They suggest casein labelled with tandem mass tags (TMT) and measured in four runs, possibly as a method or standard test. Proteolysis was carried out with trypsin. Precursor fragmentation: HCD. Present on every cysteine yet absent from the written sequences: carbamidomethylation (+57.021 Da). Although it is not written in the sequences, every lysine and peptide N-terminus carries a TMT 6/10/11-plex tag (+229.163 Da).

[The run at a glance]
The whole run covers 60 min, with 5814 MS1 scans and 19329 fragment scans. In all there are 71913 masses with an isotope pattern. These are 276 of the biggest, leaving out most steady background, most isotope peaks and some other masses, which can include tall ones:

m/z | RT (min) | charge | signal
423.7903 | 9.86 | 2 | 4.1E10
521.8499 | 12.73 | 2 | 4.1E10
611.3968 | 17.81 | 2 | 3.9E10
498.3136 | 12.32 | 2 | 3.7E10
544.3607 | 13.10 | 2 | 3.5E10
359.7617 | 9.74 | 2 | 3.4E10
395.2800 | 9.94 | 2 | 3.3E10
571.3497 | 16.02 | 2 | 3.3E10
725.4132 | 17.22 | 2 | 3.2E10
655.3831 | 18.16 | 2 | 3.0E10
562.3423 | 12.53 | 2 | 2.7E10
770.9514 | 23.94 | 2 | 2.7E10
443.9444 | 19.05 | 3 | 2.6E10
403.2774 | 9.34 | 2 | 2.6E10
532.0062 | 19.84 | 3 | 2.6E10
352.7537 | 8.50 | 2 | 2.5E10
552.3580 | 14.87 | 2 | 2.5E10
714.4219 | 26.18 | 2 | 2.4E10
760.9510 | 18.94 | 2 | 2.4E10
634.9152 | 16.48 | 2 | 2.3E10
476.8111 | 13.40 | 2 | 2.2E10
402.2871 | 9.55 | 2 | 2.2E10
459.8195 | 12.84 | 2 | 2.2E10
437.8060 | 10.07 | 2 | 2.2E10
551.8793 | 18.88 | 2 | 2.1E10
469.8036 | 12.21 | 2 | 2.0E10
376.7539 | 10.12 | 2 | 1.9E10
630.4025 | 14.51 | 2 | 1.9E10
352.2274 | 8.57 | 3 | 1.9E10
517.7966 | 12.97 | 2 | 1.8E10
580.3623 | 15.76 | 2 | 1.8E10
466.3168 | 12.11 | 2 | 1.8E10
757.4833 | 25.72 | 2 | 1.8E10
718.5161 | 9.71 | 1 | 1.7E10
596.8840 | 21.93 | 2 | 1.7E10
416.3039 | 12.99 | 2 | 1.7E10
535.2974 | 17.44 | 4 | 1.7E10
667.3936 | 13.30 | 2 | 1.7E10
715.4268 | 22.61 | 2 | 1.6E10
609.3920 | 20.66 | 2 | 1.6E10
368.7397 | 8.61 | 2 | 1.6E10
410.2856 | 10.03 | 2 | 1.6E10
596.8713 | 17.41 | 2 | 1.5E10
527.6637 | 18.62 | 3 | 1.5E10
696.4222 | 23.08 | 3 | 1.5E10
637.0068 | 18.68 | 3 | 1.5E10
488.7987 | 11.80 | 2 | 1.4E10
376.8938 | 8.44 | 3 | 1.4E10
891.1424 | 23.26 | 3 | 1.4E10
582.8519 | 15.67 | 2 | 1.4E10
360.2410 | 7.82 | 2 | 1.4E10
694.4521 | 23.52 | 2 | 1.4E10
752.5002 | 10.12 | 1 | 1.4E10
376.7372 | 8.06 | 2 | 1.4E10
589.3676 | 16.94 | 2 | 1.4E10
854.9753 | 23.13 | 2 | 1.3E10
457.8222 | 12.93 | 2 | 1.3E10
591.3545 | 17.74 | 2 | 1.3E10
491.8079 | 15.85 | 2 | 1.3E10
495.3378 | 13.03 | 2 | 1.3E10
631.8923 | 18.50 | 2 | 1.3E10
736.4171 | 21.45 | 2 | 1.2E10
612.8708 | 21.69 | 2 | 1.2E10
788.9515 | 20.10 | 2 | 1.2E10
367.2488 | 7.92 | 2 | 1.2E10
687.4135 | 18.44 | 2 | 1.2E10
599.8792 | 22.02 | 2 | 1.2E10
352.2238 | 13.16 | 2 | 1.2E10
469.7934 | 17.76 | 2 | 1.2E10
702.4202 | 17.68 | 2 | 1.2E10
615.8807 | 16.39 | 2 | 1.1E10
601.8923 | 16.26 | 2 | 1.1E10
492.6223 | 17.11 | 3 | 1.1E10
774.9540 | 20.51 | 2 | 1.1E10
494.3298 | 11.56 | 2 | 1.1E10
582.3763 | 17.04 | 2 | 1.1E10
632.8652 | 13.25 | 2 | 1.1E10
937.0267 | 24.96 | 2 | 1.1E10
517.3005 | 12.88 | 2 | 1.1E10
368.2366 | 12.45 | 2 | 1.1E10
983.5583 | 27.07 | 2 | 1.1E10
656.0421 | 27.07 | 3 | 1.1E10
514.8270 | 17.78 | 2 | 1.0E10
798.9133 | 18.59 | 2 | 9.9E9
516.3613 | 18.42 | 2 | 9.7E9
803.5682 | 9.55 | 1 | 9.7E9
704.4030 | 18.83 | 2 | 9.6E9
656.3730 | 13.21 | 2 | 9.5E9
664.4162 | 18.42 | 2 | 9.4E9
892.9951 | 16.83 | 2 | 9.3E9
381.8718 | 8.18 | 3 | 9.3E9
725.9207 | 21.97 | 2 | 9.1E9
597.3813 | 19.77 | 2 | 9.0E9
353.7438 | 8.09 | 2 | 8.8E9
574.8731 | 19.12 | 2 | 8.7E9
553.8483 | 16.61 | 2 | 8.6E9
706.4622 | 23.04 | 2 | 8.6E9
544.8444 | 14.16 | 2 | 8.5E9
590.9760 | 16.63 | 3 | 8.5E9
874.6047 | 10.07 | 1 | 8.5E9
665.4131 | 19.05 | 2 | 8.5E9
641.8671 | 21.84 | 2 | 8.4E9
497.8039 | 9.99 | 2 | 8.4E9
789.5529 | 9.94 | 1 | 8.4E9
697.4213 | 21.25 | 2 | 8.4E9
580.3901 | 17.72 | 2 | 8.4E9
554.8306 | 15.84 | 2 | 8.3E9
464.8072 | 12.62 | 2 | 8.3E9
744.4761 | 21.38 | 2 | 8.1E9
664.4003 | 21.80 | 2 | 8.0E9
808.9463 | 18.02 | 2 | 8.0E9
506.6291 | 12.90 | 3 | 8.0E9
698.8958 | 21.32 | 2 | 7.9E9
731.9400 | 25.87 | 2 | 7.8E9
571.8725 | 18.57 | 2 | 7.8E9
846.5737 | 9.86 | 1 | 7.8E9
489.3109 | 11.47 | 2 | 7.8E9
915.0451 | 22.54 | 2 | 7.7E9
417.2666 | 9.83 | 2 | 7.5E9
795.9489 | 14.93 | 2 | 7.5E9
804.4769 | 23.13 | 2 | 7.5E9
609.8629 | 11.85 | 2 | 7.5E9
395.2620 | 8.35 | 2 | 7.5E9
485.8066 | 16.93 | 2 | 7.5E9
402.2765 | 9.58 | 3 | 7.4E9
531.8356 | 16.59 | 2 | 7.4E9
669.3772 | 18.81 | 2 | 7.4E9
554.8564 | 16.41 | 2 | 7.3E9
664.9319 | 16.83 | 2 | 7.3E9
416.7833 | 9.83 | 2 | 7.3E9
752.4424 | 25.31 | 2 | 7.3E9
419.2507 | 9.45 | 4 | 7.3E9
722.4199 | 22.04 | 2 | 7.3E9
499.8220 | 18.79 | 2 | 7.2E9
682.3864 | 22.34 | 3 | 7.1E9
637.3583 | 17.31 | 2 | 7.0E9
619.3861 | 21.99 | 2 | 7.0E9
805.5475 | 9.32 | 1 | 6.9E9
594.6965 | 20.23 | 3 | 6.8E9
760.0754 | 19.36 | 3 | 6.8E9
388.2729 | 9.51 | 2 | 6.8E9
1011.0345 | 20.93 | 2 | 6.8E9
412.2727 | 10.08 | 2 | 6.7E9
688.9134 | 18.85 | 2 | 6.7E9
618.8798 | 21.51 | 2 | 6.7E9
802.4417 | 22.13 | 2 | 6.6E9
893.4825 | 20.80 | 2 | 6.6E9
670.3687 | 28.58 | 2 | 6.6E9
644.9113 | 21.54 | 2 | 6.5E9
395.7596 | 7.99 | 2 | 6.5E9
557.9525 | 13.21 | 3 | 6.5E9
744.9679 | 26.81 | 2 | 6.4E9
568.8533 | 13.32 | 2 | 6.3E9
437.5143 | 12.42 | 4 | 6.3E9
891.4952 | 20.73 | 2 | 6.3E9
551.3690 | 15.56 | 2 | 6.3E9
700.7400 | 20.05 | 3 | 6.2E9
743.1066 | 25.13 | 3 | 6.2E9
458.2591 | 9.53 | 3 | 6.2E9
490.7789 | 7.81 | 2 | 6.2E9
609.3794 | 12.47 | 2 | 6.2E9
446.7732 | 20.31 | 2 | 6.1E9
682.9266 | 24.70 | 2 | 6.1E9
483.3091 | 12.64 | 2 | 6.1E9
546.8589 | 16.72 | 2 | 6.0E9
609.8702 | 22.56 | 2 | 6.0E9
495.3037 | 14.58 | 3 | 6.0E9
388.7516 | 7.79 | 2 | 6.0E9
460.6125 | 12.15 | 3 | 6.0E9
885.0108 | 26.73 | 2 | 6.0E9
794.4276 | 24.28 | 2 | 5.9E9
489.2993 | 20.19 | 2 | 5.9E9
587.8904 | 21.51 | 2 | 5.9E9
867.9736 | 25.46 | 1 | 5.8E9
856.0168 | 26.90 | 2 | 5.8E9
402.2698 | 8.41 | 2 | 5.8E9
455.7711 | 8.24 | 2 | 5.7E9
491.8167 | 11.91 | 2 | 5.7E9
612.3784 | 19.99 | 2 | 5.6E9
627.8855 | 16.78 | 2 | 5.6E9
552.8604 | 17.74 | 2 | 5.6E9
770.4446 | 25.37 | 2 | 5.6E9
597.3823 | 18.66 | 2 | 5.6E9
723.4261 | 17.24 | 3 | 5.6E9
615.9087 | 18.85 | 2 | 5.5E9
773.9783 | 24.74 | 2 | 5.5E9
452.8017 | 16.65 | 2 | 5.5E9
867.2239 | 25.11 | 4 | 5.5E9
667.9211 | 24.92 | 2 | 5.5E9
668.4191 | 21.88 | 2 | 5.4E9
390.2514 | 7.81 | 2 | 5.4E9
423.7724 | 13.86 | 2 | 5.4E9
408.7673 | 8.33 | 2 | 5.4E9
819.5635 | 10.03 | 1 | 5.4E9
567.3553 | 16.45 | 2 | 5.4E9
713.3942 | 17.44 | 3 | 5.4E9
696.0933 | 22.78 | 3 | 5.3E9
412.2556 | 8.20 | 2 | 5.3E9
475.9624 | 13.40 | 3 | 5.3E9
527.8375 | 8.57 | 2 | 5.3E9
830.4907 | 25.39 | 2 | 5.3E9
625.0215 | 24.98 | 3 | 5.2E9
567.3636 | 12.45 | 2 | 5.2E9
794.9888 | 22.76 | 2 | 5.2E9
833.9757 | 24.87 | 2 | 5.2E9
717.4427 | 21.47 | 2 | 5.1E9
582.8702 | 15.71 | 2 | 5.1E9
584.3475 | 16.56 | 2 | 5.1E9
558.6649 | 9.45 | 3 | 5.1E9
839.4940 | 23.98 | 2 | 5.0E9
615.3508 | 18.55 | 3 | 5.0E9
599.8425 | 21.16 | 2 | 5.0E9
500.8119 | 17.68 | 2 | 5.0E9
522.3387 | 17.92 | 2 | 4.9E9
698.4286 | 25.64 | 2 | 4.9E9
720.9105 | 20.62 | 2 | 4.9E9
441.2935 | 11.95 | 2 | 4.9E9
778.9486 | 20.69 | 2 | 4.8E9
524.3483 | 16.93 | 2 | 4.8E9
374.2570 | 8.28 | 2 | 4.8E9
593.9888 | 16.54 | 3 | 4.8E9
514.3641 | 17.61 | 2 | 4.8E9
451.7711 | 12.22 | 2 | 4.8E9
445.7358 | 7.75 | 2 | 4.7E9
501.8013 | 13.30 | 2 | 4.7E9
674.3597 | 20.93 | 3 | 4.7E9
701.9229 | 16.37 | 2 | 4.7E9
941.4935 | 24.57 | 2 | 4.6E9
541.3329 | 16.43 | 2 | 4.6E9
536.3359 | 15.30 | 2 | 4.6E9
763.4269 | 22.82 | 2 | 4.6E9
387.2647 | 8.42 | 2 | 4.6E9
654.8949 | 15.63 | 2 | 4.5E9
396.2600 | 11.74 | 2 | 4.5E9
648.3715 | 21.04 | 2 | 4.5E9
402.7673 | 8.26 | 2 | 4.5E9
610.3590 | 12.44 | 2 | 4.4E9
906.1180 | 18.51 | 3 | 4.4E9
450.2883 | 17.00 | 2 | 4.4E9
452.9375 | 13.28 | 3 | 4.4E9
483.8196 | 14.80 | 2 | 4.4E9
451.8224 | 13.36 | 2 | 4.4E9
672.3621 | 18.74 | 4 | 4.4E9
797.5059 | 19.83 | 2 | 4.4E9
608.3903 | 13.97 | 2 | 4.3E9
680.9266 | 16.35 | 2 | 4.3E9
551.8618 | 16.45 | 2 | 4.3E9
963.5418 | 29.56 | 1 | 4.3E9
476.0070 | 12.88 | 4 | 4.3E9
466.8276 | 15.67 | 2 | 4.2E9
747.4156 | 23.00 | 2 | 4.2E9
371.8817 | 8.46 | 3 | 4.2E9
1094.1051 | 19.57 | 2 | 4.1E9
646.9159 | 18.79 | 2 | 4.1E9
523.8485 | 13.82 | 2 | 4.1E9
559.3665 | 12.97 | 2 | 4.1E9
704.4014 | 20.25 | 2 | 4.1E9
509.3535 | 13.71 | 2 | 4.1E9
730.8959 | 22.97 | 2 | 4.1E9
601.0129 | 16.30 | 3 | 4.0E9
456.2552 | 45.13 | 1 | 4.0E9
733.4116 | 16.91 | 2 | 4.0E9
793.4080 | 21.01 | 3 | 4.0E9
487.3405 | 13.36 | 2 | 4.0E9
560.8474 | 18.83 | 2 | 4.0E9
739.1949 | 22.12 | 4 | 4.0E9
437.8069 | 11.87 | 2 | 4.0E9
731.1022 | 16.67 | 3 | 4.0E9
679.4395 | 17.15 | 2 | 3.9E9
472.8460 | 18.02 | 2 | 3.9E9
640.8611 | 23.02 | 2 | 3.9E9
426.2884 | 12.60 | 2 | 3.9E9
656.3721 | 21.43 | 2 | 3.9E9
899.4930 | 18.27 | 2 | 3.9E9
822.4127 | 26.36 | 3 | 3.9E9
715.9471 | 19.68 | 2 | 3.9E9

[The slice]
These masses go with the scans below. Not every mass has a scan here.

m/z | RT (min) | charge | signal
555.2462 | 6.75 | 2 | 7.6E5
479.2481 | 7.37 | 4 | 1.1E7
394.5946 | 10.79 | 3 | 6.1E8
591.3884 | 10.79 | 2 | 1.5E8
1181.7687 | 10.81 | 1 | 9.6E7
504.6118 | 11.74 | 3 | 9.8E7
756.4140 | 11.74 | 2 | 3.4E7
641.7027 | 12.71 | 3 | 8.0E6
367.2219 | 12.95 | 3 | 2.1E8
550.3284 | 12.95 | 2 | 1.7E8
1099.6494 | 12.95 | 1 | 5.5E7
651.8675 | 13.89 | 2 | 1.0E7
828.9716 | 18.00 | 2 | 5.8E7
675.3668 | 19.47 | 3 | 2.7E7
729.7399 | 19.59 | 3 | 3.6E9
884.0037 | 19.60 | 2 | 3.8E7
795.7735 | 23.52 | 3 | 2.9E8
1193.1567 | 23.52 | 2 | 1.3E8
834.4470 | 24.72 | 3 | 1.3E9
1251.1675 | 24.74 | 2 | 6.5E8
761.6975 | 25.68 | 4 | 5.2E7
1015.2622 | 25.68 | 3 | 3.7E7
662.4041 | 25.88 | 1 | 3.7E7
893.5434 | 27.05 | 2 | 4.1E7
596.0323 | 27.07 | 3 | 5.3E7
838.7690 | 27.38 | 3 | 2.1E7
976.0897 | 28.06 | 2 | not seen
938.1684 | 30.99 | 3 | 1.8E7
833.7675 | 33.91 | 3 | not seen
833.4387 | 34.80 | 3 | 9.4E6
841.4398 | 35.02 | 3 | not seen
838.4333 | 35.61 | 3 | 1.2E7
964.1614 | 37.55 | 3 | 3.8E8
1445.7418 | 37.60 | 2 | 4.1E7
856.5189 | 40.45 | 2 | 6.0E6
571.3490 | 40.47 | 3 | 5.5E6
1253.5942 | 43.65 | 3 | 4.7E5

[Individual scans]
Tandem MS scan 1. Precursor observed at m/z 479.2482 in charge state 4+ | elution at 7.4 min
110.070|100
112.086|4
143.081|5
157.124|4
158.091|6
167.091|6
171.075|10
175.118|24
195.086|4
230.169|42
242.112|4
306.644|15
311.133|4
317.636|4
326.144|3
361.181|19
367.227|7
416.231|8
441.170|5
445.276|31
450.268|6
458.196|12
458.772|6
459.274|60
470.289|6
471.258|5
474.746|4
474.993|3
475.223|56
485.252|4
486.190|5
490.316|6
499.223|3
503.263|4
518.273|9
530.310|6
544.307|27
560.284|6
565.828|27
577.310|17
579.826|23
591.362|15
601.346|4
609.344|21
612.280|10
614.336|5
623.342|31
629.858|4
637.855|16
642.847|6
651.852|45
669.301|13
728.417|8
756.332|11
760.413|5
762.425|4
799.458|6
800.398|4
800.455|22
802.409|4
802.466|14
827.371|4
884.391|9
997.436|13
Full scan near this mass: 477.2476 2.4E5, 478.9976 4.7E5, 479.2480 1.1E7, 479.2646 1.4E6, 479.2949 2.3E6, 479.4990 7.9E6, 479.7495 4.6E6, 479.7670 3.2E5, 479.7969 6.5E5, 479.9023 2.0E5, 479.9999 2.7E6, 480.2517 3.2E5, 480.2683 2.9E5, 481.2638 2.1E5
Peak labels: immonium H at 110.070 | immonium R-NH3 at 112.086 | internal P(ox)G-CO at 143.081 | y1-NH3 at 158.091 | internal GH-CO at 167.091 | internal P(ox)G at 171.075 | y1 at 175.118 | internal GH at 195.086 | tag ion at 230.169 | internal P(ox)GA at 242.112 | y5++ at 306.644 | y3 at 361.181 | b2 at 416.231 | b5-H2O++ at 450.268 | y4-NH3 at 458.196 | b5++ at 459.274 | parent-H2O++++ at 474.746 | parent-NH3++++ at 474.993 | y4 at 475.223 | b3-H2O at 485.252 | y10++ at 499.223 | b3 at 503.263 | b7++ at 544.307 | b4 at 560.284 | b8++ at 579.826 | y5 at 612.280 | b9-H2O++ at 614.336 | b9++ at 623.342 | b10-H2O++ at 642.847 | b10++ at 651.852 | y6 at 669.301 | y7 at 756.332 | y8 at 827.371 | y9 at 884.391 | y10 at 997.436
Sequence: GESGKP(ox)GASGHNGER, probable

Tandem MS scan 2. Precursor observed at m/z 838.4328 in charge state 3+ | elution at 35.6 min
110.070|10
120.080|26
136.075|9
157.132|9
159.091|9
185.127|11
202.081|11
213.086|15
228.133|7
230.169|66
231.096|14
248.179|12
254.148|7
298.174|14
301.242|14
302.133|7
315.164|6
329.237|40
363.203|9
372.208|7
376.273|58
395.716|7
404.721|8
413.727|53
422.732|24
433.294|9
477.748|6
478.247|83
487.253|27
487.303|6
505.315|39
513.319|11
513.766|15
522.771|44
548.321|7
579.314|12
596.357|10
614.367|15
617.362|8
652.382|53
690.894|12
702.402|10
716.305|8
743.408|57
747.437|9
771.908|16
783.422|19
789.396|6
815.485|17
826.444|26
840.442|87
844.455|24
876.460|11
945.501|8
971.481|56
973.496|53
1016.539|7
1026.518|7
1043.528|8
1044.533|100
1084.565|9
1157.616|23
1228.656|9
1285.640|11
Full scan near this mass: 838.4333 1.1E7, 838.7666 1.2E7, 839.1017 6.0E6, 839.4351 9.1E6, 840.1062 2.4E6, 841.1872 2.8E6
Peak labels: immonium F at 120.080 | internal AL-CO at 157.132 | internal AL at 185.127 | internal SN at 202.081 | internal TE-H2O at 213.086 | internal NL at 228.133 | tag ion at 230.169 | internal TE at 231.096 | a1 at 301.242 | internal TEA at 302.133 | internal SNL at 315.164 | b1 at 329.237 | y1 at 376.273 | y2-H2O at 487.303 | y2 at 505.315 | b3 at 513.319 | b4-H2O at 596.357 | b4 at 614.367 | y3 at 652.382 | b5 at 743.408 | y4 at 783.422 | b6-H2O at 826.444 | y5 at 840.442 | b6 at 844.455 | a7 at 945.501 | y6 at 971.481 | b7 at 973.496 | a8 at 1016.539 | b8-H2O at 1026.518 | b8 at 1044.533 | y7 at 1084.565 | b9 at 1157.616 | b10 at 1228.656 | y9 at 1285.640
Sequence: VPSTETEALASNLMGMFEK, secure

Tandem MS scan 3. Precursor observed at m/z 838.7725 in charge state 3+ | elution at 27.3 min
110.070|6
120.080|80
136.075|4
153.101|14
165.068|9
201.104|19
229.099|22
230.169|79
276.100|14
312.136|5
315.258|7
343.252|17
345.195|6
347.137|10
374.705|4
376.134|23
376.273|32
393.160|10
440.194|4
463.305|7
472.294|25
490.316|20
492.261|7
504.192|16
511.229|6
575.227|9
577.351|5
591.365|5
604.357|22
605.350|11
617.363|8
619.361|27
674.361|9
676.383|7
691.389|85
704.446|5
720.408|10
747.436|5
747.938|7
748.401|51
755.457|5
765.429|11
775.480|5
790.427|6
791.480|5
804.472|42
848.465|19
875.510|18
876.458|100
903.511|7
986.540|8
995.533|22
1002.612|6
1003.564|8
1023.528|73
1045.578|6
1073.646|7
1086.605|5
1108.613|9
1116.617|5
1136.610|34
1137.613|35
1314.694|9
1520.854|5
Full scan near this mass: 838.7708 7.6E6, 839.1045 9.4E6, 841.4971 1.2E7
Peak labels: immonium F at 120.080 | internal PM-CO at 201.104 | internal PM at 229.099 | tag ion at 230.169 | internal M(ox)Q at 276.100 | a1 at 315.258 | b1 at 343.252 | internal M(ox)QA at 347.137 | internal PMM(ox) at 376.134 | y1 at 376.273 | b2 at 472.294 | y2 at 490.316 | internal PMM(ox)Q at 504.192 | internal PMM(ox)QA at 575.227 | a3 at 591.365 | y3 at 604.357 | b3 at 619.361 | y4-NH3 at 674.361 | y4 at 691.389 | a4 at 720.408 | b4 at 748.401 | y5 at 804.472 | a5 at 848.465 | y6 at 875.510 | b5 at 876.458 | y7-NH3 at 986.540 | a6 at 995.533 | y7 at 1003.564 | b6 at 1023.528 | y8-CH4SO at 1086.605 | a7 at 1108.613 | b7 at 1136.610 | b7 isotope at 1137.613 | y10-CH4SO at 1314.694
Sequence: IEFEQFLPMM(ox)QAISNNK, uncertain; IEFEQFLPM(ox)MQAISNNK, uncertain
These differ only in where the modification sits.

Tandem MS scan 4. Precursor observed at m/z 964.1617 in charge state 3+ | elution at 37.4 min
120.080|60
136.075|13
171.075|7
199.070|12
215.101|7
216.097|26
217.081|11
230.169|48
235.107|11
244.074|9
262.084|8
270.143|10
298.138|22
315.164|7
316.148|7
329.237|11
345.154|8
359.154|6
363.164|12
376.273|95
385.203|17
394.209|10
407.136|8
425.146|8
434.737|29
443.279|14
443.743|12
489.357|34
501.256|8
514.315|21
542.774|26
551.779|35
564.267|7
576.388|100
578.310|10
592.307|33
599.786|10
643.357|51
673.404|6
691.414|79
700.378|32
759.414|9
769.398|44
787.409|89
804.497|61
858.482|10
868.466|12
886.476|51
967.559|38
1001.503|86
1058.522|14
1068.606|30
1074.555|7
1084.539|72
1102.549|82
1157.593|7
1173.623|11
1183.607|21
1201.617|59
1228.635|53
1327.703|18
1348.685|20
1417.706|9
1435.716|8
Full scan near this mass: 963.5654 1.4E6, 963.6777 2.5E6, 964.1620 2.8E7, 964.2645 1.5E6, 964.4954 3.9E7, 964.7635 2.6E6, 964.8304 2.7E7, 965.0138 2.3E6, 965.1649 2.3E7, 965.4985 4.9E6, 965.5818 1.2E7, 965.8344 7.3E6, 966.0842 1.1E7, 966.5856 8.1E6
Peak labels: immonium F at 120.080 | immonium Y at 136.075 | internal DT-H2O at 199.070 | internal VD at 215.101 | internal SQ at 216.097 | internal DT at 217.081 | tag ion at 230.169 | internal FS at 235.107 | internal CT-H2O at 244.074 | internal CT at 262.084 | internal VDT-H2O at 298.138 | internal SQV at 315.164 | internal VDT at 316.148 | b1 at 329.237 | internal FSQ-H2O at 345.154 | internal GSVD at 359.154 | internal FSQ at 363.164 | y1 at 376.273 | internal CTY-H2O at 407.136 | internal CTY at 425.146 | b2 at 443.279 | y2 at 489.357 | b3 at 514.315 | y3 at 576.388 | b4 at 643.357 | y4-H2O at 673.404 | y4 at 691.414 | b5 at 700.378 | a6 at 759.414 | b6-H2O at 769.398 | b6 at 787.409 | y5 at 804.497 | a7 at 858.482 | b7-H2O at 868.466 | b7 at 886.476 | y6 at 967.559 | b8 at 1001.503 | y7 at 1068.606 | a9 at 1074.555 | b9-H2O at 1084.539 | b9 at 1102.549 | a10 at 1173.623 | b10-H2O at 1183.607 | b10 at 1201.617 | y8 at 1228.635 | y9 at 1327.703 | b11 at 1348.685 | b12-H2O at 1417.706 | b12 at 1435.716
Sequence: VNAEGSVDTVFSQVCTYLDSLK, secure

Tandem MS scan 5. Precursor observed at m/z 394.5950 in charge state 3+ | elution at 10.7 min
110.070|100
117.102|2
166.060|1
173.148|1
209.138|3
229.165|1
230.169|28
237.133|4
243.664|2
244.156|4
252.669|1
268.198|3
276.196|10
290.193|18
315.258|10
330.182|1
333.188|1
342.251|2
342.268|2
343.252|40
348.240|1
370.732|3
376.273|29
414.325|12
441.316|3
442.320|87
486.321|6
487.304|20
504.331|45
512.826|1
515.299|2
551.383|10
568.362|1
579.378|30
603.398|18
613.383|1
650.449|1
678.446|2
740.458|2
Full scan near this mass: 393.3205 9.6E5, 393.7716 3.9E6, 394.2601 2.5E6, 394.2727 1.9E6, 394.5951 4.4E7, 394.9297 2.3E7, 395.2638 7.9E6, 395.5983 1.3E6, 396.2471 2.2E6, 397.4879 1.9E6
Peak labels: immonium H at 110.070 | internal HV-CO at 209.138 | tag ion at 230.169 | internal HV at 237.133 | y3-NH3++ at 244.156 | y3++ at 252.669 | b3++ at 290.193 | y5++ at 370.732 | y1 at 376.273 | a2 at 414.325 | b2 at 442.320 | y3-H2O at 486.321 | y3-NH3 at 487.304 | y3 at 504.331 | a3 at 551.383 | b3 at 579.378 | y4 at 603.398 | a4 at 650.449 | b4 at 678.446 | y5 at 740.458
Sequence: VIHVAGK, probable

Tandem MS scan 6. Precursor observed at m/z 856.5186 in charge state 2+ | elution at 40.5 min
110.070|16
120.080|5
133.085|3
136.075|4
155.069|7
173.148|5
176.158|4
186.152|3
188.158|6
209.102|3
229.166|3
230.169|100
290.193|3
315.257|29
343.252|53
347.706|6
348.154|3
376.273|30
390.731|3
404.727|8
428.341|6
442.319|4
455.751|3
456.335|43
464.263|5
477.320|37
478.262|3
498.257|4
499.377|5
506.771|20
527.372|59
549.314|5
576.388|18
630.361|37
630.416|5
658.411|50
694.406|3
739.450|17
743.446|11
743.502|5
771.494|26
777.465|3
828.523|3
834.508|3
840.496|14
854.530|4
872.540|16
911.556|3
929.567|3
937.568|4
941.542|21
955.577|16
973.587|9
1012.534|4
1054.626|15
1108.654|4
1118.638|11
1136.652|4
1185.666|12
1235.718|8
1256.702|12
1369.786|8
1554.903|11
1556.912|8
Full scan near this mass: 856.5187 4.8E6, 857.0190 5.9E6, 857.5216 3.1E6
Peak labels: immonium Y at 136.075 | tag ion at 230.169 | a1 at 315.257 | b1 at 343.252 | y1 at 376.273 | a2 at 428.341 | b2 at 456.335 | y2 at 477.320 | a3 at 499.377 | b3 at 527.372 | y3 at 576.388 | a4 at 630.416 | b4 at 658.411 | y4 at 739.450 | a5 at 743.502 | b5 at 771.494 | y5 at 840.496 | b6-H2O at 854.530 | b6 at 872.540 | y6 at 941.542 | b7-H2O at 955.577 | b7 at 973.587 | y7 at 1054.626 | a8 at 1108.654 | b8-H2O at 1118.638 | b8 at 1136.652 | y8 at 1185.666 | b9 at 1235.718 | y9 at 1256.702 | y10 at 1369.786
Sequence: LLAMLTTYVTK, secure

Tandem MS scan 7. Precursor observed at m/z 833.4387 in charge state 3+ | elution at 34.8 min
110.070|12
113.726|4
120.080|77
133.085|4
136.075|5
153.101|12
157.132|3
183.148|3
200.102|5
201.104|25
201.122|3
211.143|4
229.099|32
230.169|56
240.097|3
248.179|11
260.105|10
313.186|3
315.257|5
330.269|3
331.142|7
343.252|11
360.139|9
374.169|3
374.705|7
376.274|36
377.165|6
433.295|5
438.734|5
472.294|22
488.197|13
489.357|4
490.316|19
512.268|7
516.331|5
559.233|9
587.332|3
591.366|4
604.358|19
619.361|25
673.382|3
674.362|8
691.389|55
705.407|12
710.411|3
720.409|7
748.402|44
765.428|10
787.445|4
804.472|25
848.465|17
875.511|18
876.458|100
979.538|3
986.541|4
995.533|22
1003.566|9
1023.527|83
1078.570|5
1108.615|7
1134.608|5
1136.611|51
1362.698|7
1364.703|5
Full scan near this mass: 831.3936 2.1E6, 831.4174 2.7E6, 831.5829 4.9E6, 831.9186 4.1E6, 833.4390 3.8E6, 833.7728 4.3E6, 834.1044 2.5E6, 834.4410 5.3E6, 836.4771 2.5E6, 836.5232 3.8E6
Peak labels: immonium F at 120.080 | internal LP-CO at 183.148 | internal QA at 200.102 | internal PM-CO at 201.104 | internal IS at 201.122 | internal LP at 211.143 | internal PM at 229.099 | tag ion at 230.169 | internal MQ at 260.105 | internal QAI at 313.186 | a1 at 315.257 | internal MQA at 331.142 | b1 at 343.252 | internal PMM at 360.139 | y1 at 376.274 | b2 at 472.294 | internal PMMQ at 488.197 | y2 at 490.316 | internal PMMQA at 559.233 | y3-NH3 at 587.332 | a3 at 591.366 | y3 at 604.358 | b3 at 619.361 | y4-H2O at 673.382 | y4-NH3 at 674.362 | y4 at 691.389 | a4 at 720.409 | b4 at 748.402 | y5-NH3 at 787.445 | y5 at 804.472 | a5 at 848.465 | y6 at 875.511 | b5 at 876.458 | y7-NH3 at 986.541 | a6 at 995.533 | y7 at 1003.566 | b6 at 1023.527 | a7 at 1108.615 | y8 at 1134.608 | b7 at 1136.611 | y10 at 1362.698 | b9 at 1364.703
Sequence: IEFEQFLPMMQAISNNK, secure

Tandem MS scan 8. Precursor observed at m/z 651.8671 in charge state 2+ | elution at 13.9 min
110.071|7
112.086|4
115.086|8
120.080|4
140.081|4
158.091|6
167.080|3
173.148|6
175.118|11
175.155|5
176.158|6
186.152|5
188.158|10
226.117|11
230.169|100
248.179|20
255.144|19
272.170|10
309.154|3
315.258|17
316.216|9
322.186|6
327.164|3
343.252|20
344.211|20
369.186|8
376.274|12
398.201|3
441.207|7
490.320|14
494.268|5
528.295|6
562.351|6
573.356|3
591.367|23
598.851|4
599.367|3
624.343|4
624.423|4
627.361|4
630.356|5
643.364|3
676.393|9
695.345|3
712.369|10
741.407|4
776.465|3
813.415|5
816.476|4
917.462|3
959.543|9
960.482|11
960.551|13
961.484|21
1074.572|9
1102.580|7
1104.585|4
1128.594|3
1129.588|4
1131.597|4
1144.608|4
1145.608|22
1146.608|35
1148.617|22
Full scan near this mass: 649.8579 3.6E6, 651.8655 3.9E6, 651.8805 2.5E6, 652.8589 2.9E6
Peak labels: immonium R-NH3 at 112.086 | immonium F at 120.080 | y1-NH3 at 158.091 | y1 at 175.118 | tag ion at 230.169 | y2-NH3 at 255.144 | y2 at 272.170 | internal TPQ-H2O at 309.154 | a1 at 315.258 | internal TPQ at 327.164 | b1 at 343.252 | y3-NH3 at 369.186 | internal PQTN at 441.207 | b2 at 490.320 | b3-H2O at 573.356 | b3 at 591.367 | y6-NH3 at 695.345 | y6 at 712.369 | y7 at 813.415 | b5 at 816.476 | y8 at 960.482
Sequence: IFTPQTNPR, secure
Probably co-isolated: NPSVNWK, 2+, precursor 651.88. Ions: y1 at 376.274 | b3 at 528.295 | y2 at 562.351 | b4 at 627.361 | y3 at 676.393 | b5 at 741.407 | y6 at 959.543

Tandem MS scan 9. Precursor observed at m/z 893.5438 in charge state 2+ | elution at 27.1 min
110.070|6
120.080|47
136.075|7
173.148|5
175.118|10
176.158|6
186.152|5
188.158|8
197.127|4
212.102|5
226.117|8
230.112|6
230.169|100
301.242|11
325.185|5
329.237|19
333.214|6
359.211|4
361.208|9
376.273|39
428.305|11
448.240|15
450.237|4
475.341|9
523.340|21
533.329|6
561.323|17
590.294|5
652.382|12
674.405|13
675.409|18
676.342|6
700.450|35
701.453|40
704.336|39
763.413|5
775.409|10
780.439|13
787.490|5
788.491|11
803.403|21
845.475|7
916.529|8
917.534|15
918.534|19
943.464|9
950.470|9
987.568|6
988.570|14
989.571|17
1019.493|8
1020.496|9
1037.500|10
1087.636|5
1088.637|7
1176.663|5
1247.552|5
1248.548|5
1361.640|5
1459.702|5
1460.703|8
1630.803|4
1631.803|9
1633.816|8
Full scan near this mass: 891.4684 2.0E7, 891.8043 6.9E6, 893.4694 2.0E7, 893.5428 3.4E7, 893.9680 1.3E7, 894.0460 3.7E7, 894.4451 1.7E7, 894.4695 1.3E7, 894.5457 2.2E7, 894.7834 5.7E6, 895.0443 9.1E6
Peak labels: tag ion at 230.169 | internal VPQ at 325.185 | a1 at 333.214 | b1 at 361.208 | y1 at 376.273 | b2 at 448.240 | y2 at 475.341 | a3 at 533.329 | b3 at 561.323 | b4 at 674.405 | y4 at 700.450 | b5 at 787.490 | b6 at 916.529 | b7 at 987.568
Sequence: MSLILEAVPQVK, secure

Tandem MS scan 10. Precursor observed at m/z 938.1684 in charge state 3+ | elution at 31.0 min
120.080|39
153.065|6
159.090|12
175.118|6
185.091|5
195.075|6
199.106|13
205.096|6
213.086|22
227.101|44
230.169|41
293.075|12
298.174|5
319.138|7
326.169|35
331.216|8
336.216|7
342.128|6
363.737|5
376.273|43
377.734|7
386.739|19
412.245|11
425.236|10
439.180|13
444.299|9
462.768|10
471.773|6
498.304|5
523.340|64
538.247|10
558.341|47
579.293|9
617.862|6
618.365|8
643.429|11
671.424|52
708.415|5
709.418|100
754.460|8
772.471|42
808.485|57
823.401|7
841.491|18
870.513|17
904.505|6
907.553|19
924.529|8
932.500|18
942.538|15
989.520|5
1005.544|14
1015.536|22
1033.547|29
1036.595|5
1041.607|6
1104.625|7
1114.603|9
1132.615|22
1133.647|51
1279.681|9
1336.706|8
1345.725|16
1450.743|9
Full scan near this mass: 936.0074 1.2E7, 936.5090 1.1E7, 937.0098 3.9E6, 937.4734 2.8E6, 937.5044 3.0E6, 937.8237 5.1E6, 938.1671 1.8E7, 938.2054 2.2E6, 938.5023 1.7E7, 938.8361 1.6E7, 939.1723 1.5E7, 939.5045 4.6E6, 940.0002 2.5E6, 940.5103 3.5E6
Peak labels: immonium F at 120.080 | immonium W at 159.090 | internal PD-CO at 185.091 | internal PE-CO at 199.106 | internal FG at 205.096 | internal PD at 213.086 | internal PE at 227.101 | tag ion at 230.169 | internal FGN at 319.138 | internal PEV at 326.169 | b1 at 331.216 | internal DPE at 342.128 | y1 at 376.273 | internal PDPE at 439.180 | b2 at 444.299 | y2 at 523.340 | internal PDPEV at 538.247 | b3 at 558.341 | a4 at 643.429 | b4 at 671.424 | y3 at 709.418 | b5-H2O at 754.460 | b5 at 772.471 | a6 at 904.505 | b6 at 932.500 | b7-H2O at 1015.536 | b7 at 1033.547 | a8 at 1104.625 | b8-H2O at 1114.603 | b8 at 1132.615 | b9 at 1279.681 | b10 at 1336.706 | b11 at 1450.743
Sequence: TLNLTCTVFGNPDPEVIWFK isolated at M+3, probable

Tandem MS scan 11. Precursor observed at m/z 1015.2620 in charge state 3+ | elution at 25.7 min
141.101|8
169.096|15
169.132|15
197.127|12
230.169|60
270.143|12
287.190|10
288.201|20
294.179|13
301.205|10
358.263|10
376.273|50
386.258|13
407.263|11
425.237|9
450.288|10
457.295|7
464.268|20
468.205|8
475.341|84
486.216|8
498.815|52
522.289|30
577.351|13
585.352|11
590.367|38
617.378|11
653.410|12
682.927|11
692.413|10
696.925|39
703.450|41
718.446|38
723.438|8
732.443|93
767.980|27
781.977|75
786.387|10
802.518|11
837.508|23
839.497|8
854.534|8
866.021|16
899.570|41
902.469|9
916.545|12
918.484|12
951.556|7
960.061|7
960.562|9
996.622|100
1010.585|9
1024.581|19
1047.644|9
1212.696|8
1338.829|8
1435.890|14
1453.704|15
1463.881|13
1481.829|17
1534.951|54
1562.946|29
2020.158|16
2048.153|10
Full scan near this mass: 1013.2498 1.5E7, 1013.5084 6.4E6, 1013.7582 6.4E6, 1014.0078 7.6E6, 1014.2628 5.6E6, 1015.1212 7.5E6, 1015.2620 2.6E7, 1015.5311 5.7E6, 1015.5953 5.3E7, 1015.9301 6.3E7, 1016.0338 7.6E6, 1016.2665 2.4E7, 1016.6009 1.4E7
Peak labels: internal PA-CO at 141.101 | internal PA at 169.096 | internal VP-CO at 169.132 | internal VP at 197.127 | tag ion at 230.169 | internal PAT at 270.143 | b1 at 287.190 | internal PPV at 294.179 | a2 at 358.263 | y1 at 376.273 | b2 at 386.258 | internal PPVL at 407.263 | internal PVLD at 425.237 | y6++ at 450.288 | b3 at 457.295 | y2 at 475.341 | internal PATSE at 486.216 | y7++ at 498.815 | internal PPVLD at 522.289 | b5 at 585.352 | y3 at 590.367 | b11++ at 653.410 | b12++ at 696.925 | y4 at 703.450 | b13-H2O++ at 723.438 | b13++ at 732.443 | b14++ at 781.977 | y5 at 802.518 | b7-NH3 at 837.508 | b7 at 854.534 | b16++ at 866.021 | y6 at 899.570 | b17++ at 916.545 | b18-NH3++ at 951.556 | b18++ at 960.061 | b18++ isotope at 960.562 | y7 at 996.622 | b19++ at 1024.581 | b9-NH3 at 1047.644 | y9 at 1212.696 | a13 at 1435.890 | b13 at 1463.881 | y12 at 1481.829 | a14 at 1534.951 | b14 at 1562.946 | a19 at 2020.158 | b19 at 2048.153
Sequence: GVAGALRPLLQSAVPATSEPPVLDVK, secure

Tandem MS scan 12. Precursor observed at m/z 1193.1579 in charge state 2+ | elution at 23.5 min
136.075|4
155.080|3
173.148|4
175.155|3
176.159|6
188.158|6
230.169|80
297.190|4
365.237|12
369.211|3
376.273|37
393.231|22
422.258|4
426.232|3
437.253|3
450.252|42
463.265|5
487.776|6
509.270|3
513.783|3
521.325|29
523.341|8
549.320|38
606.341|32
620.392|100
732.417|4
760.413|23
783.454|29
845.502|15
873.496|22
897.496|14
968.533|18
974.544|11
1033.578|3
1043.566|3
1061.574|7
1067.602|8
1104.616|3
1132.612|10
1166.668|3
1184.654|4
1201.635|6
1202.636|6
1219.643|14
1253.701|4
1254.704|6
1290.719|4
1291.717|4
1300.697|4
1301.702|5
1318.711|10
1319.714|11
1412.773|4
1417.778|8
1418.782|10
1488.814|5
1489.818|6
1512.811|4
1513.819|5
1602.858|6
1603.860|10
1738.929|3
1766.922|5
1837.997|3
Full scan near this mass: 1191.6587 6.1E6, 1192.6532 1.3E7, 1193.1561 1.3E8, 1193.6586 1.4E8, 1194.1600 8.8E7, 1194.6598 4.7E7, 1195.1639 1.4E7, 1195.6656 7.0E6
Peak labels: immonium Y at 136.075 | internal GP at 155.080 | tag ion at 230.169 | a1 at 365.237 | internal PGIT at 369.211 | y1 at 376.273 | b1 at 393.231 | a2 at 422.258 | b2 at 450.252 | a3 at 521.325 | y2 at 523.341 | b3 at 549.320 | b4 at 606.341 | y3 at 620.392 | a6 at 732.417 | b6 at 760.413 | y4 at 783.454 | a7 at 845.502 | b7 at 873.496 | y5 at 897.496 | y6 at 968.533 | b8 at 974.544 | a9 at 1033.578 | b9-H2O at 1043.566 | b9 at 1061.574 | y7 at 1067.602 | a10 at 1104.616 | b10 at 1132.612 | y8 at 1166.668 | b11-H2O at 1201.635 | b11-H2O isotope at 1202.636 | b11 at 1219.643 | y9 at 1253.701 | y9 isotope at 1254.704 | a12 at 1290.719 | a12 isotope at 1291.717 | b12-H2O at 1300.697 | b12-H2O isotope at 1301.702 | b12 at 1318.711 | b12 isotope at 1319.714 | b13 at 1417.778 | b13 isotope at 1418.782 | b14 at 1488.814 | b14 isotope at 1489.818 | y12 at 1512.811 | y12 isotope at 1513.819 | b15 at 1602.858 | b15 isotope at 1603.860
Sequence: YGVGPGITSASVVANYPFK, secure

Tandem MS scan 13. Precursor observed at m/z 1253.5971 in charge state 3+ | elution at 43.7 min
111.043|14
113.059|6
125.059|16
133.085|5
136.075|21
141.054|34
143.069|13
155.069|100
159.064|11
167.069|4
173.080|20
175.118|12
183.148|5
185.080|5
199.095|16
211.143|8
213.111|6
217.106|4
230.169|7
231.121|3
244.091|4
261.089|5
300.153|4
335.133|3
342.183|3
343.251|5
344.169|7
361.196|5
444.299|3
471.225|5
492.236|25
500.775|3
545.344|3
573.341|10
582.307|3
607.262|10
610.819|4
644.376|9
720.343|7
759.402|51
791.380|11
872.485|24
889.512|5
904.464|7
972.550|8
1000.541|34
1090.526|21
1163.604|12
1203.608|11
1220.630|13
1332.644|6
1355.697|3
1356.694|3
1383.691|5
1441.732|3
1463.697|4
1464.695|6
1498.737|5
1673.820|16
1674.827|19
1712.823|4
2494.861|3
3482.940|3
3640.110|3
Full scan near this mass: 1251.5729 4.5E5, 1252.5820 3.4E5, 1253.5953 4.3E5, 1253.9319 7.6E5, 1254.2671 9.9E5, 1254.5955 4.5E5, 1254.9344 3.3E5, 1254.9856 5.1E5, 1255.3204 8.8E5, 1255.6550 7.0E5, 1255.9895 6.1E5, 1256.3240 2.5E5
Peak labels: immonium Y at 136.075 | y1 at 175.118 | internal PL-CO at 183.148 | internal PL at 211.143 | tag ion at 230.169 | internal NE at 244.091 | internal ME at 261.089 | internal ADI at 300.153 | internal GYGG at 335.133 | internal PLM at 342.183 | b1 at 343.251 | y2-NH3 at 344.169 | y2 at 361.196 | b2 at 444.299 | internal EPLM at 471.225 | y3 at 492.236 | a3 at 545.344 | b3 at 573.341 | y4 at 607.262 | b4 at 644.376 | y5 at 720.343 | b5 at 759.402 | y6 at 791.380 | b6 at 872.485 | y7 at 904.464 | a7 at 972.550 | b7 at 1000.541 | y9 at 1090.526 | b8 at 1163.604 | y10 at 1203.608 | b9 at 1220.630 | y11 at 1332.644 | a10 at 1355.697 | a10 isotope at 1356.694 | b10 at 1383.691 | y12 at 1463.697 | y12 isotope at 1464.695 | y14 at 1673.820 | y14 isotope at 1674.827
Sequence: LTEADIQYGYGGVDMNEPLMEIGELALDMWR, uncertain; LTEADLQYGYGGVDMNEPLMEIGELALDMWR, uncertain
I/L variants: identical fragment masses.

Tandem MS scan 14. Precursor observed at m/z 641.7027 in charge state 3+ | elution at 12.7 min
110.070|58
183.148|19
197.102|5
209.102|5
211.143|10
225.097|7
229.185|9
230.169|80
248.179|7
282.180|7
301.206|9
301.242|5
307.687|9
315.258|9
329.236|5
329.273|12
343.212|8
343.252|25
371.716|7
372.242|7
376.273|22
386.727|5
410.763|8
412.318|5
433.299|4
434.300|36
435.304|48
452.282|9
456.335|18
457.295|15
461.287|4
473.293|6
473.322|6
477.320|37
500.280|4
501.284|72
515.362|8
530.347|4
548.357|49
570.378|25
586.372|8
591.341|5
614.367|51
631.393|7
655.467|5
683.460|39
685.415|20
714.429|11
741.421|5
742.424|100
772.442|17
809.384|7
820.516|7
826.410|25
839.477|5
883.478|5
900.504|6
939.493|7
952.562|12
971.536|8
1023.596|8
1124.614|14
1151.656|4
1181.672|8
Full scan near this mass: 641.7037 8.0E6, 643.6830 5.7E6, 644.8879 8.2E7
Peak labels: immonium H at 110.070 | internal PL-CO at 183.148 | internal SH-CO at 197.102 | internal HA at 209.102 | internal PL at 211.143 | internal SH at 225.097 | tag ion at 230.169 | internal PLA at 282.180 | b1 at 301.206 | y4++ at 343.212 | b2 at 372.242 | y1 at 376.273 | y5++ at 386.727 | internal IQPL at 452.282 | a3 at 473.293 | y2 at 477.320 | b3 at 501.284 | y3-H2O at 530.347 | y3 at 548.357 | a4 at 586.372 | y9++ at 591.341 | b4 at 614.367 | y4 at 685.415 | a5 at 714.429 | b5 at 742.424 | y5 at 772.442 | b6 at 839.477 | y6-NH3 at 883.478 | y6 at 900.504 | b7 at 952.562 | y7 at 971.536 | b8 at 1023.596 | b9 at 1151.656 | y9 at 1181.672
Sequence: AAEIQPLAQSHATK, secure

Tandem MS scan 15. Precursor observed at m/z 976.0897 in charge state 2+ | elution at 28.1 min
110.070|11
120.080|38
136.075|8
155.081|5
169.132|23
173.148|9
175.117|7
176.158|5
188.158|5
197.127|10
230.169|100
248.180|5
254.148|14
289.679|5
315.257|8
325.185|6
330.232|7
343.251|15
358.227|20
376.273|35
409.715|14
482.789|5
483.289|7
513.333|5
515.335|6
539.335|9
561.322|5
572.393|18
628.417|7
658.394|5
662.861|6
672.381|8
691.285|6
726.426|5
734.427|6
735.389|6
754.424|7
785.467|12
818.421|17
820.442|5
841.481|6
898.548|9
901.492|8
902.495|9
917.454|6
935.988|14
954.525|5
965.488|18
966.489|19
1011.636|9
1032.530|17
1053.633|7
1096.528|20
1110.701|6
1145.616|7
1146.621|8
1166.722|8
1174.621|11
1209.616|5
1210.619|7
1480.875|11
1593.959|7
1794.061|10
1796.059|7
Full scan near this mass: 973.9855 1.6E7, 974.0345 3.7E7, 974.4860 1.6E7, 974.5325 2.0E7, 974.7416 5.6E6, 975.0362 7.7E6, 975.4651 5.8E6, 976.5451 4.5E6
Peak labels: y1 at 175.117 | tag ion at 230.169 | a1 at 330.232 | b1 at 358.227 | b5 at 672.381 | b6 at 785.467 | y8 at 841.481 | b7 at 898.548 | b8 at 1011.636 | y10 at 1053.633 | b9 at 1110.701 | y11 at 1166.722 | y15 at 1480.875 | y16 at 1593.959
Sequence: QLGSGLLLVTGPLALNR, secure

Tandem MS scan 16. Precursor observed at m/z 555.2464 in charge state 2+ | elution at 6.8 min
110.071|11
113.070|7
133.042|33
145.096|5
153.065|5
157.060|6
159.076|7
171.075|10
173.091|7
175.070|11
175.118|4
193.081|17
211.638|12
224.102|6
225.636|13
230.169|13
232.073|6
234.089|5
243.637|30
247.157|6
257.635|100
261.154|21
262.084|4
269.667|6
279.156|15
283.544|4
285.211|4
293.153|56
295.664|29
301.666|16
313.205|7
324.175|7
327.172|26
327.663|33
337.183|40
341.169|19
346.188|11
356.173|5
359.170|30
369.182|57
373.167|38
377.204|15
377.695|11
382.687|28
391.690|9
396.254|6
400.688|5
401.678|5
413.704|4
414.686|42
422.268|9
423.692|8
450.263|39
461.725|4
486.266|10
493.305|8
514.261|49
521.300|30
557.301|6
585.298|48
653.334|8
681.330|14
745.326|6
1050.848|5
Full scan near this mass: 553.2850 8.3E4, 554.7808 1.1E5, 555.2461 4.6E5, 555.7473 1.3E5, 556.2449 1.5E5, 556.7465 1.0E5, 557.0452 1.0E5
Peak labels: immonium H at 110.071 | immonium C(cam) at 133.042 | y2-H2O at 175.070 | y2 at 193.081 | tag ion at 230.169 | b4++ at 373.167 | b1 at 377.204 | b5-H2O++ at 414.686 | b5++ at 423.692 | b2-CH4SO at 450.263 | a2 at 486.266 | b2 at 514.261 | b3-CH4SO at 521.300 | a3 at 557.301 | b3 at 585.298 | b4-CH4SO at 681.330 | b4 at 745.326
Sequence: M(ox)HACTASS, secure

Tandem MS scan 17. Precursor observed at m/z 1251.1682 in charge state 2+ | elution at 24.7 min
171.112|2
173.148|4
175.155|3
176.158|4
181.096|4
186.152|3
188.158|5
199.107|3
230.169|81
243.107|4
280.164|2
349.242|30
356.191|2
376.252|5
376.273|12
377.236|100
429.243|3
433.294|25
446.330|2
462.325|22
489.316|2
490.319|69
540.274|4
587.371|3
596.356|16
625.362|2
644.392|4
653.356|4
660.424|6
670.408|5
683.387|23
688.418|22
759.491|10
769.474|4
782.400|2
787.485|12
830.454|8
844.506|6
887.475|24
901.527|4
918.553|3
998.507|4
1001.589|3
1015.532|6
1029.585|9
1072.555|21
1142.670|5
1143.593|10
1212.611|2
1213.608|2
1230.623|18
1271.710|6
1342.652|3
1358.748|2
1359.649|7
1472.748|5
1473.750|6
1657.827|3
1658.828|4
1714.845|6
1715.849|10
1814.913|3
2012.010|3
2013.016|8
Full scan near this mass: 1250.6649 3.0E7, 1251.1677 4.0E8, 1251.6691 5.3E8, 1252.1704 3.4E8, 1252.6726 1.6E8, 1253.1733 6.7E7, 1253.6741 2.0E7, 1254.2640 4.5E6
Peak labels: internal PT-CO at 171.112 | internal PT-H2O at 181.096 | internal PT at 199.107 | tag ion at 230.169 | internal GGQ at 243.107 | a1 at 349.242 | internal GGQL at 356.191 | y1 at 376.273 | b1 at 377.236 | y2 at 433.294 | a2 at 462.325 | b2 at 490.319 | internal PTVGGQ at 540.274 | b3 at 587.371 | y3 at 596.356 | a4 at 660.424 | b4-H2O at 670.408 | y4 at 683.387 | b4 at 688.418 | a5 at 759.491 | b5-H2O at 769.474 | b5 at 787.485 | y5 at 830.454 | b6 at 844.506 | y6 at 887.475 | b7 at 901.527 | y7-NH3 at 998.507 | a8 at 1001.589 | y7 at 1015.532 | b8 at 1029.585 | y8 at 1072.555 | b9 at 1142.670 | y9 at 1143.593 | y10-H2O at 1212.611 | y10-H2O isotope at 1213.608 | y10 at 1230.623 | b10 at 1271.710 | b11 at 1358.748 | y12 at 1472.748 | y12 isotope at 1473.750 | y14 at 1657.827 | y14 isotope at 1658.828 | y15 at 1714.845 | y15 isotope at 1715.849 | y18 at 2012.010
Sequence: FLPTVGGQLESAGQGFSYGK, secure

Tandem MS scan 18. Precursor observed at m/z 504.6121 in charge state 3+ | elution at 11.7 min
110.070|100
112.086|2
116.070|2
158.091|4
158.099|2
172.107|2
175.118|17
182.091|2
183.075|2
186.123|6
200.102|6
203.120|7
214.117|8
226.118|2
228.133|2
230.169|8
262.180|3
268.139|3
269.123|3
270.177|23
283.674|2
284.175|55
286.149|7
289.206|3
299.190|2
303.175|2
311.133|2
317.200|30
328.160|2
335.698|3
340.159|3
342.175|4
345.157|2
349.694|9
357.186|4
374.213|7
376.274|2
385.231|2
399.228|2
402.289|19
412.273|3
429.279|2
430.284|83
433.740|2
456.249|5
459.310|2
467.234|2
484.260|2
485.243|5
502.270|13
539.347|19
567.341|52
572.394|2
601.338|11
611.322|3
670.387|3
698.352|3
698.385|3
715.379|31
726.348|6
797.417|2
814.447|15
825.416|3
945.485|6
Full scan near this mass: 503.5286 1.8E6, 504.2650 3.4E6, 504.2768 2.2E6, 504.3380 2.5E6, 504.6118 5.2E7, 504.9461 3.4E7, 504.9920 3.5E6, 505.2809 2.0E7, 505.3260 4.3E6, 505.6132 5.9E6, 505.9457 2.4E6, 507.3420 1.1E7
Peak labels: immonium H at 110.070 | immonium R-NH3 at 112.086 | y1-NH3 at 158.091 | internal QA-CO at 172.107 | y1 at 175.118 | internal VN-CO at 186.123 | internal QA at 200.102 | internal VN at 214.117 | internal VQ at 228.133 | tag ion at 230.169 | b3++ at 284.175 | y2-NH3 at 286.149 | a1 at 289.206 | y2 at 303.175 | b1 at 317.200 | internal QAQ at 328.160 | internal NVQ at 342.175 | internal MVN at 345.157 | b4++ at 349.694 | y3-NH3 at 357.186 | y3 at 374.213 | b5++ at 399.228 | a2 at 402.289 | b2-H2O at 412.273 | b2 at 430.284 | b6++ at 456.249 | y4-H2O at 484.260 | y4-NH3 at 485.243 | y4 at 502.270 | a3 at 539.347 | b3 at 567.341 | y5 at 601.338 | a4 at 670.387 | y6-NH3 at 698.352 | b4 at 698.385 | y6 at 715.379 | y7-NH3 at 797.417 | y7 at 814.447 | y8 at 945.485
Sequence: SLHMVNVQAQR, secure

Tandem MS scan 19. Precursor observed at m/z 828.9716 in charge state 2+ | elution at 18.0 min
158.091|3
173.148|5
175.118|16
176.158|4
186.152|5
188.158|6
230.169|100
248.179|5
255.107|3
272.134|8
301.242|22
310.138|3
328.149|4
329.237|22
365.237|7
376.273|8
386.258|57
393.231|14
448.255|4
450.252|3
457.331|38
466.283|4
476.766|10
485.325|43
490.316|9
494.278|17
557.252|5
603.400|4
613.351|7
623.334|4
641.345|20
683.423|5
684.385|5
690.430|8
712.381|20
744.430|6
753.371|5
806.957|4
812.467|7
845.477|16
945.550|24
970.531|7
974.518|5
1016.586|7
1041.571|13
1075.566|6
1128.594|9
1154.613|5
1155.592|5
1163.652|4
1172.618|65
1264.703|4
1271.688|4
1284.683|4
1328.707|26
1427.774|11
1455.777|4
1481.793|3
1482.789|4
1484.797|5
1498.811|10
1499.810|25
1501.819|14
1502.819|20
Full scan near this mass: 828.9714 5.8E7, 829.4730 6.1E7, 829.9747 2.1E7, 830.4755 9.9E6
Peak labels: y1-NH3 at 158.091 | y1 at 175.118 | tag ion at 230.169 | y2-NH3 at 272.134 | a1 at 301.242 | internal PTE-H2O at 310.138 | internal PTE at 328.149 | b1 at 329.237 | b2 at 386.258 | a3 at 457.331 | b3 at 485.325 | internal PTETGA at 557.252 | b5 at 683.423 | y7 at 744.430 | b6 at 812.467 | y8 at 845.477 | b8 at 970.531 | y9 at 974.518 | b9 at 1041.571 | y10 at 1075.566 | y11-H2O at 1154.613 | y11-NH3 at 1155.592 | y11 at 1172.618 | y12 at 1271.688 | y13 at 1328.707
Sequence: VGVPTETGALTLNR, secure

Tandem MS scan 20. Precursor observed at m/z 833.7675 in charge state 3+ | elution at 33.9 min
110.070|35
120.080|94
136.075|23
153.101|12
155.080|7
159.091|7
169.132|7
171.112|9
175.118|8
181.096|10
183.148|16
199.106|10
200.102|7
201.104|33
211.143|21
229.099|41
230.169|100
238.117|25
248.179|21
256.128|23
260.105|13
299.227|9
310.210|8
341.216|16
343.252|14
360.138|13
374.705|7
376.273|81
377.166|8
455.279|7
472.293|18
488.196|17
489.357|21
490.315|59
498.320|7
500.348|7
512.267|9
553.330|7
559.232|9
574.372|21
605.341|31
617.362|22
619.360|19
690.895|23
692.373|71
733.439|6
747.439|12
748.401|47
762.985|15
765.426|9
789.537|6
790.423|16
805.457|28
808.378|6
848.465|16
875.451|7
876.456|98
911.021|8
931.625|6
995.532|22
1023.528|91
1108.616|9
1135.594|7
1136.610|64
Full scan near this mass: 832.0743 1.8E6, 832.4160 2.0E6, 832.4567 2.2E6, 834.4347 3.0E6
Relative to scan 7, this peptide measures about 0.99 Da heavier. Shared peaks include that scan's b2, b3, b4, b5, b6, b7, y1 and y2. Moved by the same mass: scan 7's y3 to 605.341, y4 to 692.373, y5 to 805.457, y8 to 1135.594.
Peak labels: immonium F at 120.080 | internal LP-CO at 183.148 | internal QA at 200.102 | internal PM-CO at 201.104 | internal LP at 211.143 | internal PM at 229.099 | tag ion at 230.169 | internal MQ at 260.105 | b1 at 343.252 | internal PMM at 360.138 | y1 at 376.273 | b2 at 472.293 | internal PMMQ at 488.196 | y2 at 490.315 | internal PMMQA at 559.232 | y3 at 605.341 | b3 at 619.360 | y4 at 692.373 | b4 at 748.401 | y5 at 805.457 | a5 at 848.465 | b5 at 876.456 | a6 at 995.532 | b6 at 1023.528 | a7 at 1108.616 | y8 at 1135.594 | b7 at 1136.610
Sequence: IEFEQFLPMMQAISN(deam)NK, secure

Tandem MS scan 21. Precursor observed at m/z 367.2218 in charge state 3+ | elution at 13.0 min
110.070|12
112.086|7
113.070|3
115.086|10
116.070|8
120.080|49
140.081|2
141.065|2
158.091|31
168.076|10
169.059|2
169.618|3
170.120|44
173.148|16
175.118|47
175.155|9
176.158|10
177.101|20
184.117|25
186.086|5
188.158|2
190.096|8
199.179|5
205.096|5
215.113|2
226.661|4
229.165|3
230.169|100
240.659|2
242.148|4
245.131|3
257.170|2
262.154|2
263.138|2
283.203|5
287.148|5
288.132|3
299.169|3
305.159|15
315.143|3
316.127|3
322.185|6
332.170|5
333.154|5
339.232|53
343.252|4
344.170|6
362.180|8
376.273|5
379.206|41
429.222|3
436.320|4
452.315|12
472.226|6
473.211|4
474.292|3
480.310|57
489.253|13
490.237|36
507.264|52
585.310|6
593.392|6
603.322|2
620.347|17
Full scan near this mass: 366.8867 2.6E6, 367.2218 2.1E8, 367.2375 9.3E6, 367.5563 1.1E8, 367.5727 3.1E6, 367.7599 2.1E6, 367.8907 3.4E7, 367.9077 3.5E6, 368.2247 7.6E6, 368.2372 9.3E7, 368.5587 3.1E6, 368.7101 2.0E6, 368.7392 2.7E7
Peak labels: immonium H at 110.070 | immonium R-NH3 at 112.086 | immonium F at 120.080 | y1-NH3 at 158.091 | y1 at 175.118 | internal GF-CO at 177.101 | b1++ at 184.117 | internal QG at 186.086 | internal GF at 205.096 | tag ion at 230.169 | b2++ at 240.659 | internal LQ at 242.148 | internal LQG at 299.169 | y2-NH3 at 305.159 | y2 at 322.185 | internal QGF at 333.154 | a1 at 339.232 | y3-NH3 at 362.180 | y3 at 379.206 | a2 at 452.315 | b2 at 480.310 | y4-H2O at 489.253 | y4-NH3 at 490.237 | y4 at 507.264 | b3 at 593.392 | y5-NH3 at 603.322 | y5 at 620.347
Sequence: HLLQGFR, secure

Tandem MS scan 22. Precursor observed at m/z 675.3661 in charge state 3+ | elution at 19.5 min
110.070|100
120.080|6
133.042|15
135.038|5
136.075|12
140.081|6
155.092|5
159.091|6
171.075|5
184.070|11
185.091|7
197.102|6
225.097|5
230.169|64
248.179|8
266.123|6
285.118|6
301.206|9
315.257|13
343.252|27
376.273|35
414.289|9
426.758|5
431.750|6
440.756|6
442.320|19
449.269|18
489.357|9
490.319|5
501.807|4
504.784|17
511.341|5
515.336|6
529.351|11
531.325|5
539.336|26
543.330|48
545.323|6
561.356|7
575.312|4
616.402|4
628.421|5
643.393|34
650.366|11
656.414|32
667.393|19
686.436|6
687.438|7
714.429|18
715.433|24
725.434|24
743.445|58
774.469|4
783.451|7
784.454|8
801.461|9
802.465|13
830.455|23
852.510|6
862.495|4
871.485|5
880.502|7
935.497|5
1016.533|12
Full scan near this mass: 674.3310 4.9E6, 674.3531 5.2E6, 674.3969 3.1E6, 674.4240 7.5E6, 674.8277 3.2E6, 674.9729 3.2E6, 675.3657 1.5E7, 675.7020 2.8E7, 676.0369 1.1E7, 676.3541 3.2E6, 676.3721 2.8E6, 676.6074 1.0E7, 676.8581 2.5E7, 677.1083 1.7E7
Peak labels: immonium H at 110.070 | immonium Y at 136.075 | immonium W at 159.091 | internal SH-CO at 197.102 | internal SH at 225.097 | tag ion at 230.169 | internal HQ at 266.123 | b1 at 301.206 | y1 at 376.273 | b2 at 414.289 | b6-H2O++ at 431.750 | b6++ at 440.756 | b7++ at 504.784 | a3 at 515.336 | y2 at 539.336 | b3 at 543.330 | a4 at 628.421 | y3-NH3 at 650.366 | b4 at 656.414 | y3 at 667.393 | b5-H2O at 725.434 | b5 at 743.445 | y4 at 830.455 | a6 at 852.510 | b6-H2O at 862.495 | b6 at 880.502 | y5 at 1016.533
Sequence: ALEISHQWYQYK, secure

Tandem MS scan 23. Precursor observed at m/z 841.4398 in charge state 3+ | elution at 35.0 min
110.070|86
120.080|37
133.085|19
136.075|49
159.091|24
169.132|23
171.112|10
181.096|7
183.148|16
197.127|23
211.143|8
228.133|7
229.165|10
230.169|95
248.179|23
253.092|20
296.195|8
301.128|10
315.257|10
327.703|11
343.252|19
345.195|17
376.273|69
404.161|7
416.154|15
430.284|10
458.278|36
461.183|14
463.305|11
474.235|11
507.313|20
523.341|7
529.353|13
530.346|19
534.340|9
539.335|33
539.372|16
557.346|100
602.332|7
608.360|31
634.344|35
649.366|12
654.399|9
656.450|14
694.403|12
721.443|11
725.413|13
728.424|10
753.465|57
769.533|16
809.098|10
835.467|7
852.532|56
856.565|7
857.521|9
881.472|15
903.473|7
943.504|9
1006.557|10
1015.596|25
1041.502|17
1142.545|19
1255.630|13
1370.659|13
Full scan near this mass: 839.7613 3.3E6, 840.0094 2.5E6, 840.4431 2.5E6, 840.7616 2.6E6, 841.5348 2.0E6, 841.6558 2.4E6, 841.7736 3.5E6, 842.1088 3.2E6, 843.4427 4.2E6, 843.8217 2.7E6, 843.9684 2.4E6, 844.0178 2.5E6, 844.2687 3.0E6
Peak labels: immonium H at 110.070 | immonium Y at 136.075 | internal VP-CO at 169.132 | internal VP at 197.127 | tag ion at 230.169 | internal HD at 253.092 | internal VPV at 296.195 | internal YH at 301.128 | b1 at 345.195 | y1 at 376.273 | internal YHD at 416.154 | a2 at 430.284 | b2 at 458.278 | y2 at 507.313 | a3 at 529.353 | b3-H2O at 539.335 | b3 at 557.346 | y3 at 608.360 | b9++ at 634.344 | b4 at 654.399 | y4 at 721.443 | b5 at 753.465 | b6 at 852.532 | y5 at 881.472 | b7 at 1015.596 | y6 at 1041.502 | y7 at 1142.545 | y8 at 1255.630 | y9 at 1370.659
Sequence: DLVPVVYHDLTCCLTMK, secure

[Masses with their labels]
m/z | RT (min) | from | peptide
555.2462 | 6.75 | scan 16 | M(ox)HACTASS
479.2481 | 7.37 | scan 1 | GESGKP(ox)GASGHNGER
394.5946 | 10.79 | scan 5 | VIHVAGK
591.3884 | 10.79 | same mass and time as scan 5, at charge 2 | VIHVAGK
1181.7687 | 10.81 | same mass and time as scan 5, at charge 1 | VIHVAGK
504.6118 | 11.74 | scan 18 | SLHMVNVQAQR
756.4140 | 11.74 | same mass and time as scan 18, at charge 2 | SLHMVNVQAQR
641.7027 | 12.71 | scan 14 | AAEIQPLAQSHATK
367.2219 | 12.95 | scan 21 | HLLQGFR
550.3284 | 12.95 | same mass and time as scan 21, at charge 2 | HLLQGFR
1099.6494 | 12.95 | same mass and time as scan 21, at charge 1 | HLLQGFR
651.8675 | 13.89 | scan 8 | IFTPQTNPR
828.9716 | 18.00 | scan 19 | VGVPTETGALTLNR
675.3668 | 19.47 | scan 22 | ALEISHQWYQYK
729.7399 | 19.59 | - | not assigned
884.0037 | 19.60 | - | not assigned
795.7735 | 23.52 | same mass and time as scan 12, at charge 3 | YGVGPGITSASVVANYPFK
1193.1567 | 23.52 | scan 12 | YGVGPGITSASVVANYPFK
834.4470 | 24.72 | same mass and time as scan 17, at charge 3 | FLPTVGGQLESAGQGFSYGK
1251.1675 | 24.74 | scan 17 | FLPTVGGQLESAGQGFSYGK
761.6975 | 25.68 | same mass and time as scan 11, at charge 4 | GVAGALRPLLQSAVPATSEPPVLDVK
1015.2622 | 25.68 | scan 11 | GVAGALRPLLQSAVPATSEPPVLDVK
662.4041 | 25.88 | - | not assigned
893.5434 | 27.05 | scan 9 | MSLILEAVPQVK
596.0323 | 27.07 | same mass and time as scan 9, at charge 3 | MSLILEAVPQVK
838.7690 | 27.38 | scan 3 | IEFEQFLPMM(ox)QAISNNK (site uncertain)
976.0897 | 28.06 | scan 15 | QLGSGLLLVTGPLALNR
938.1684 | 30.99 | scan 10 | TLNLTCTVFGNPDPEVIWFK isolated at M+3
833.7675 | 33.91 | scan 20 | IEFEQFLPMMQAISN(deam)NK
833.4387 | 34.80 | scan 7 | IEFEQFLPMMQAISNNK
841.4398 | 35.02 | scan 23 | DLVPVVYHDLTCCLTMK
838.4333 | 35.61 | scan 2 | VPSTETEALASNLMGMFEK
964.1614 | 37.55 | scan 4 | VNAEGSVDTVFSQVCTYLDSLK
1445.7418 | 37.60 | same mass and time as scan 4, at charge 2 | VNAEGSVDTVFSQVCTYLDSLK
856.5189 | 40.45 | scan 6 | LLAMLTTYVTK
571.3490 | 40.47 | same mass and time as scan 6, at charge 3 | LLAMLTTYVTK
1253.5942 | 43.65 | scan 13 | LTEADIQYGYGGVDMNEPLMEIGELALDMWR (I or L uncertain)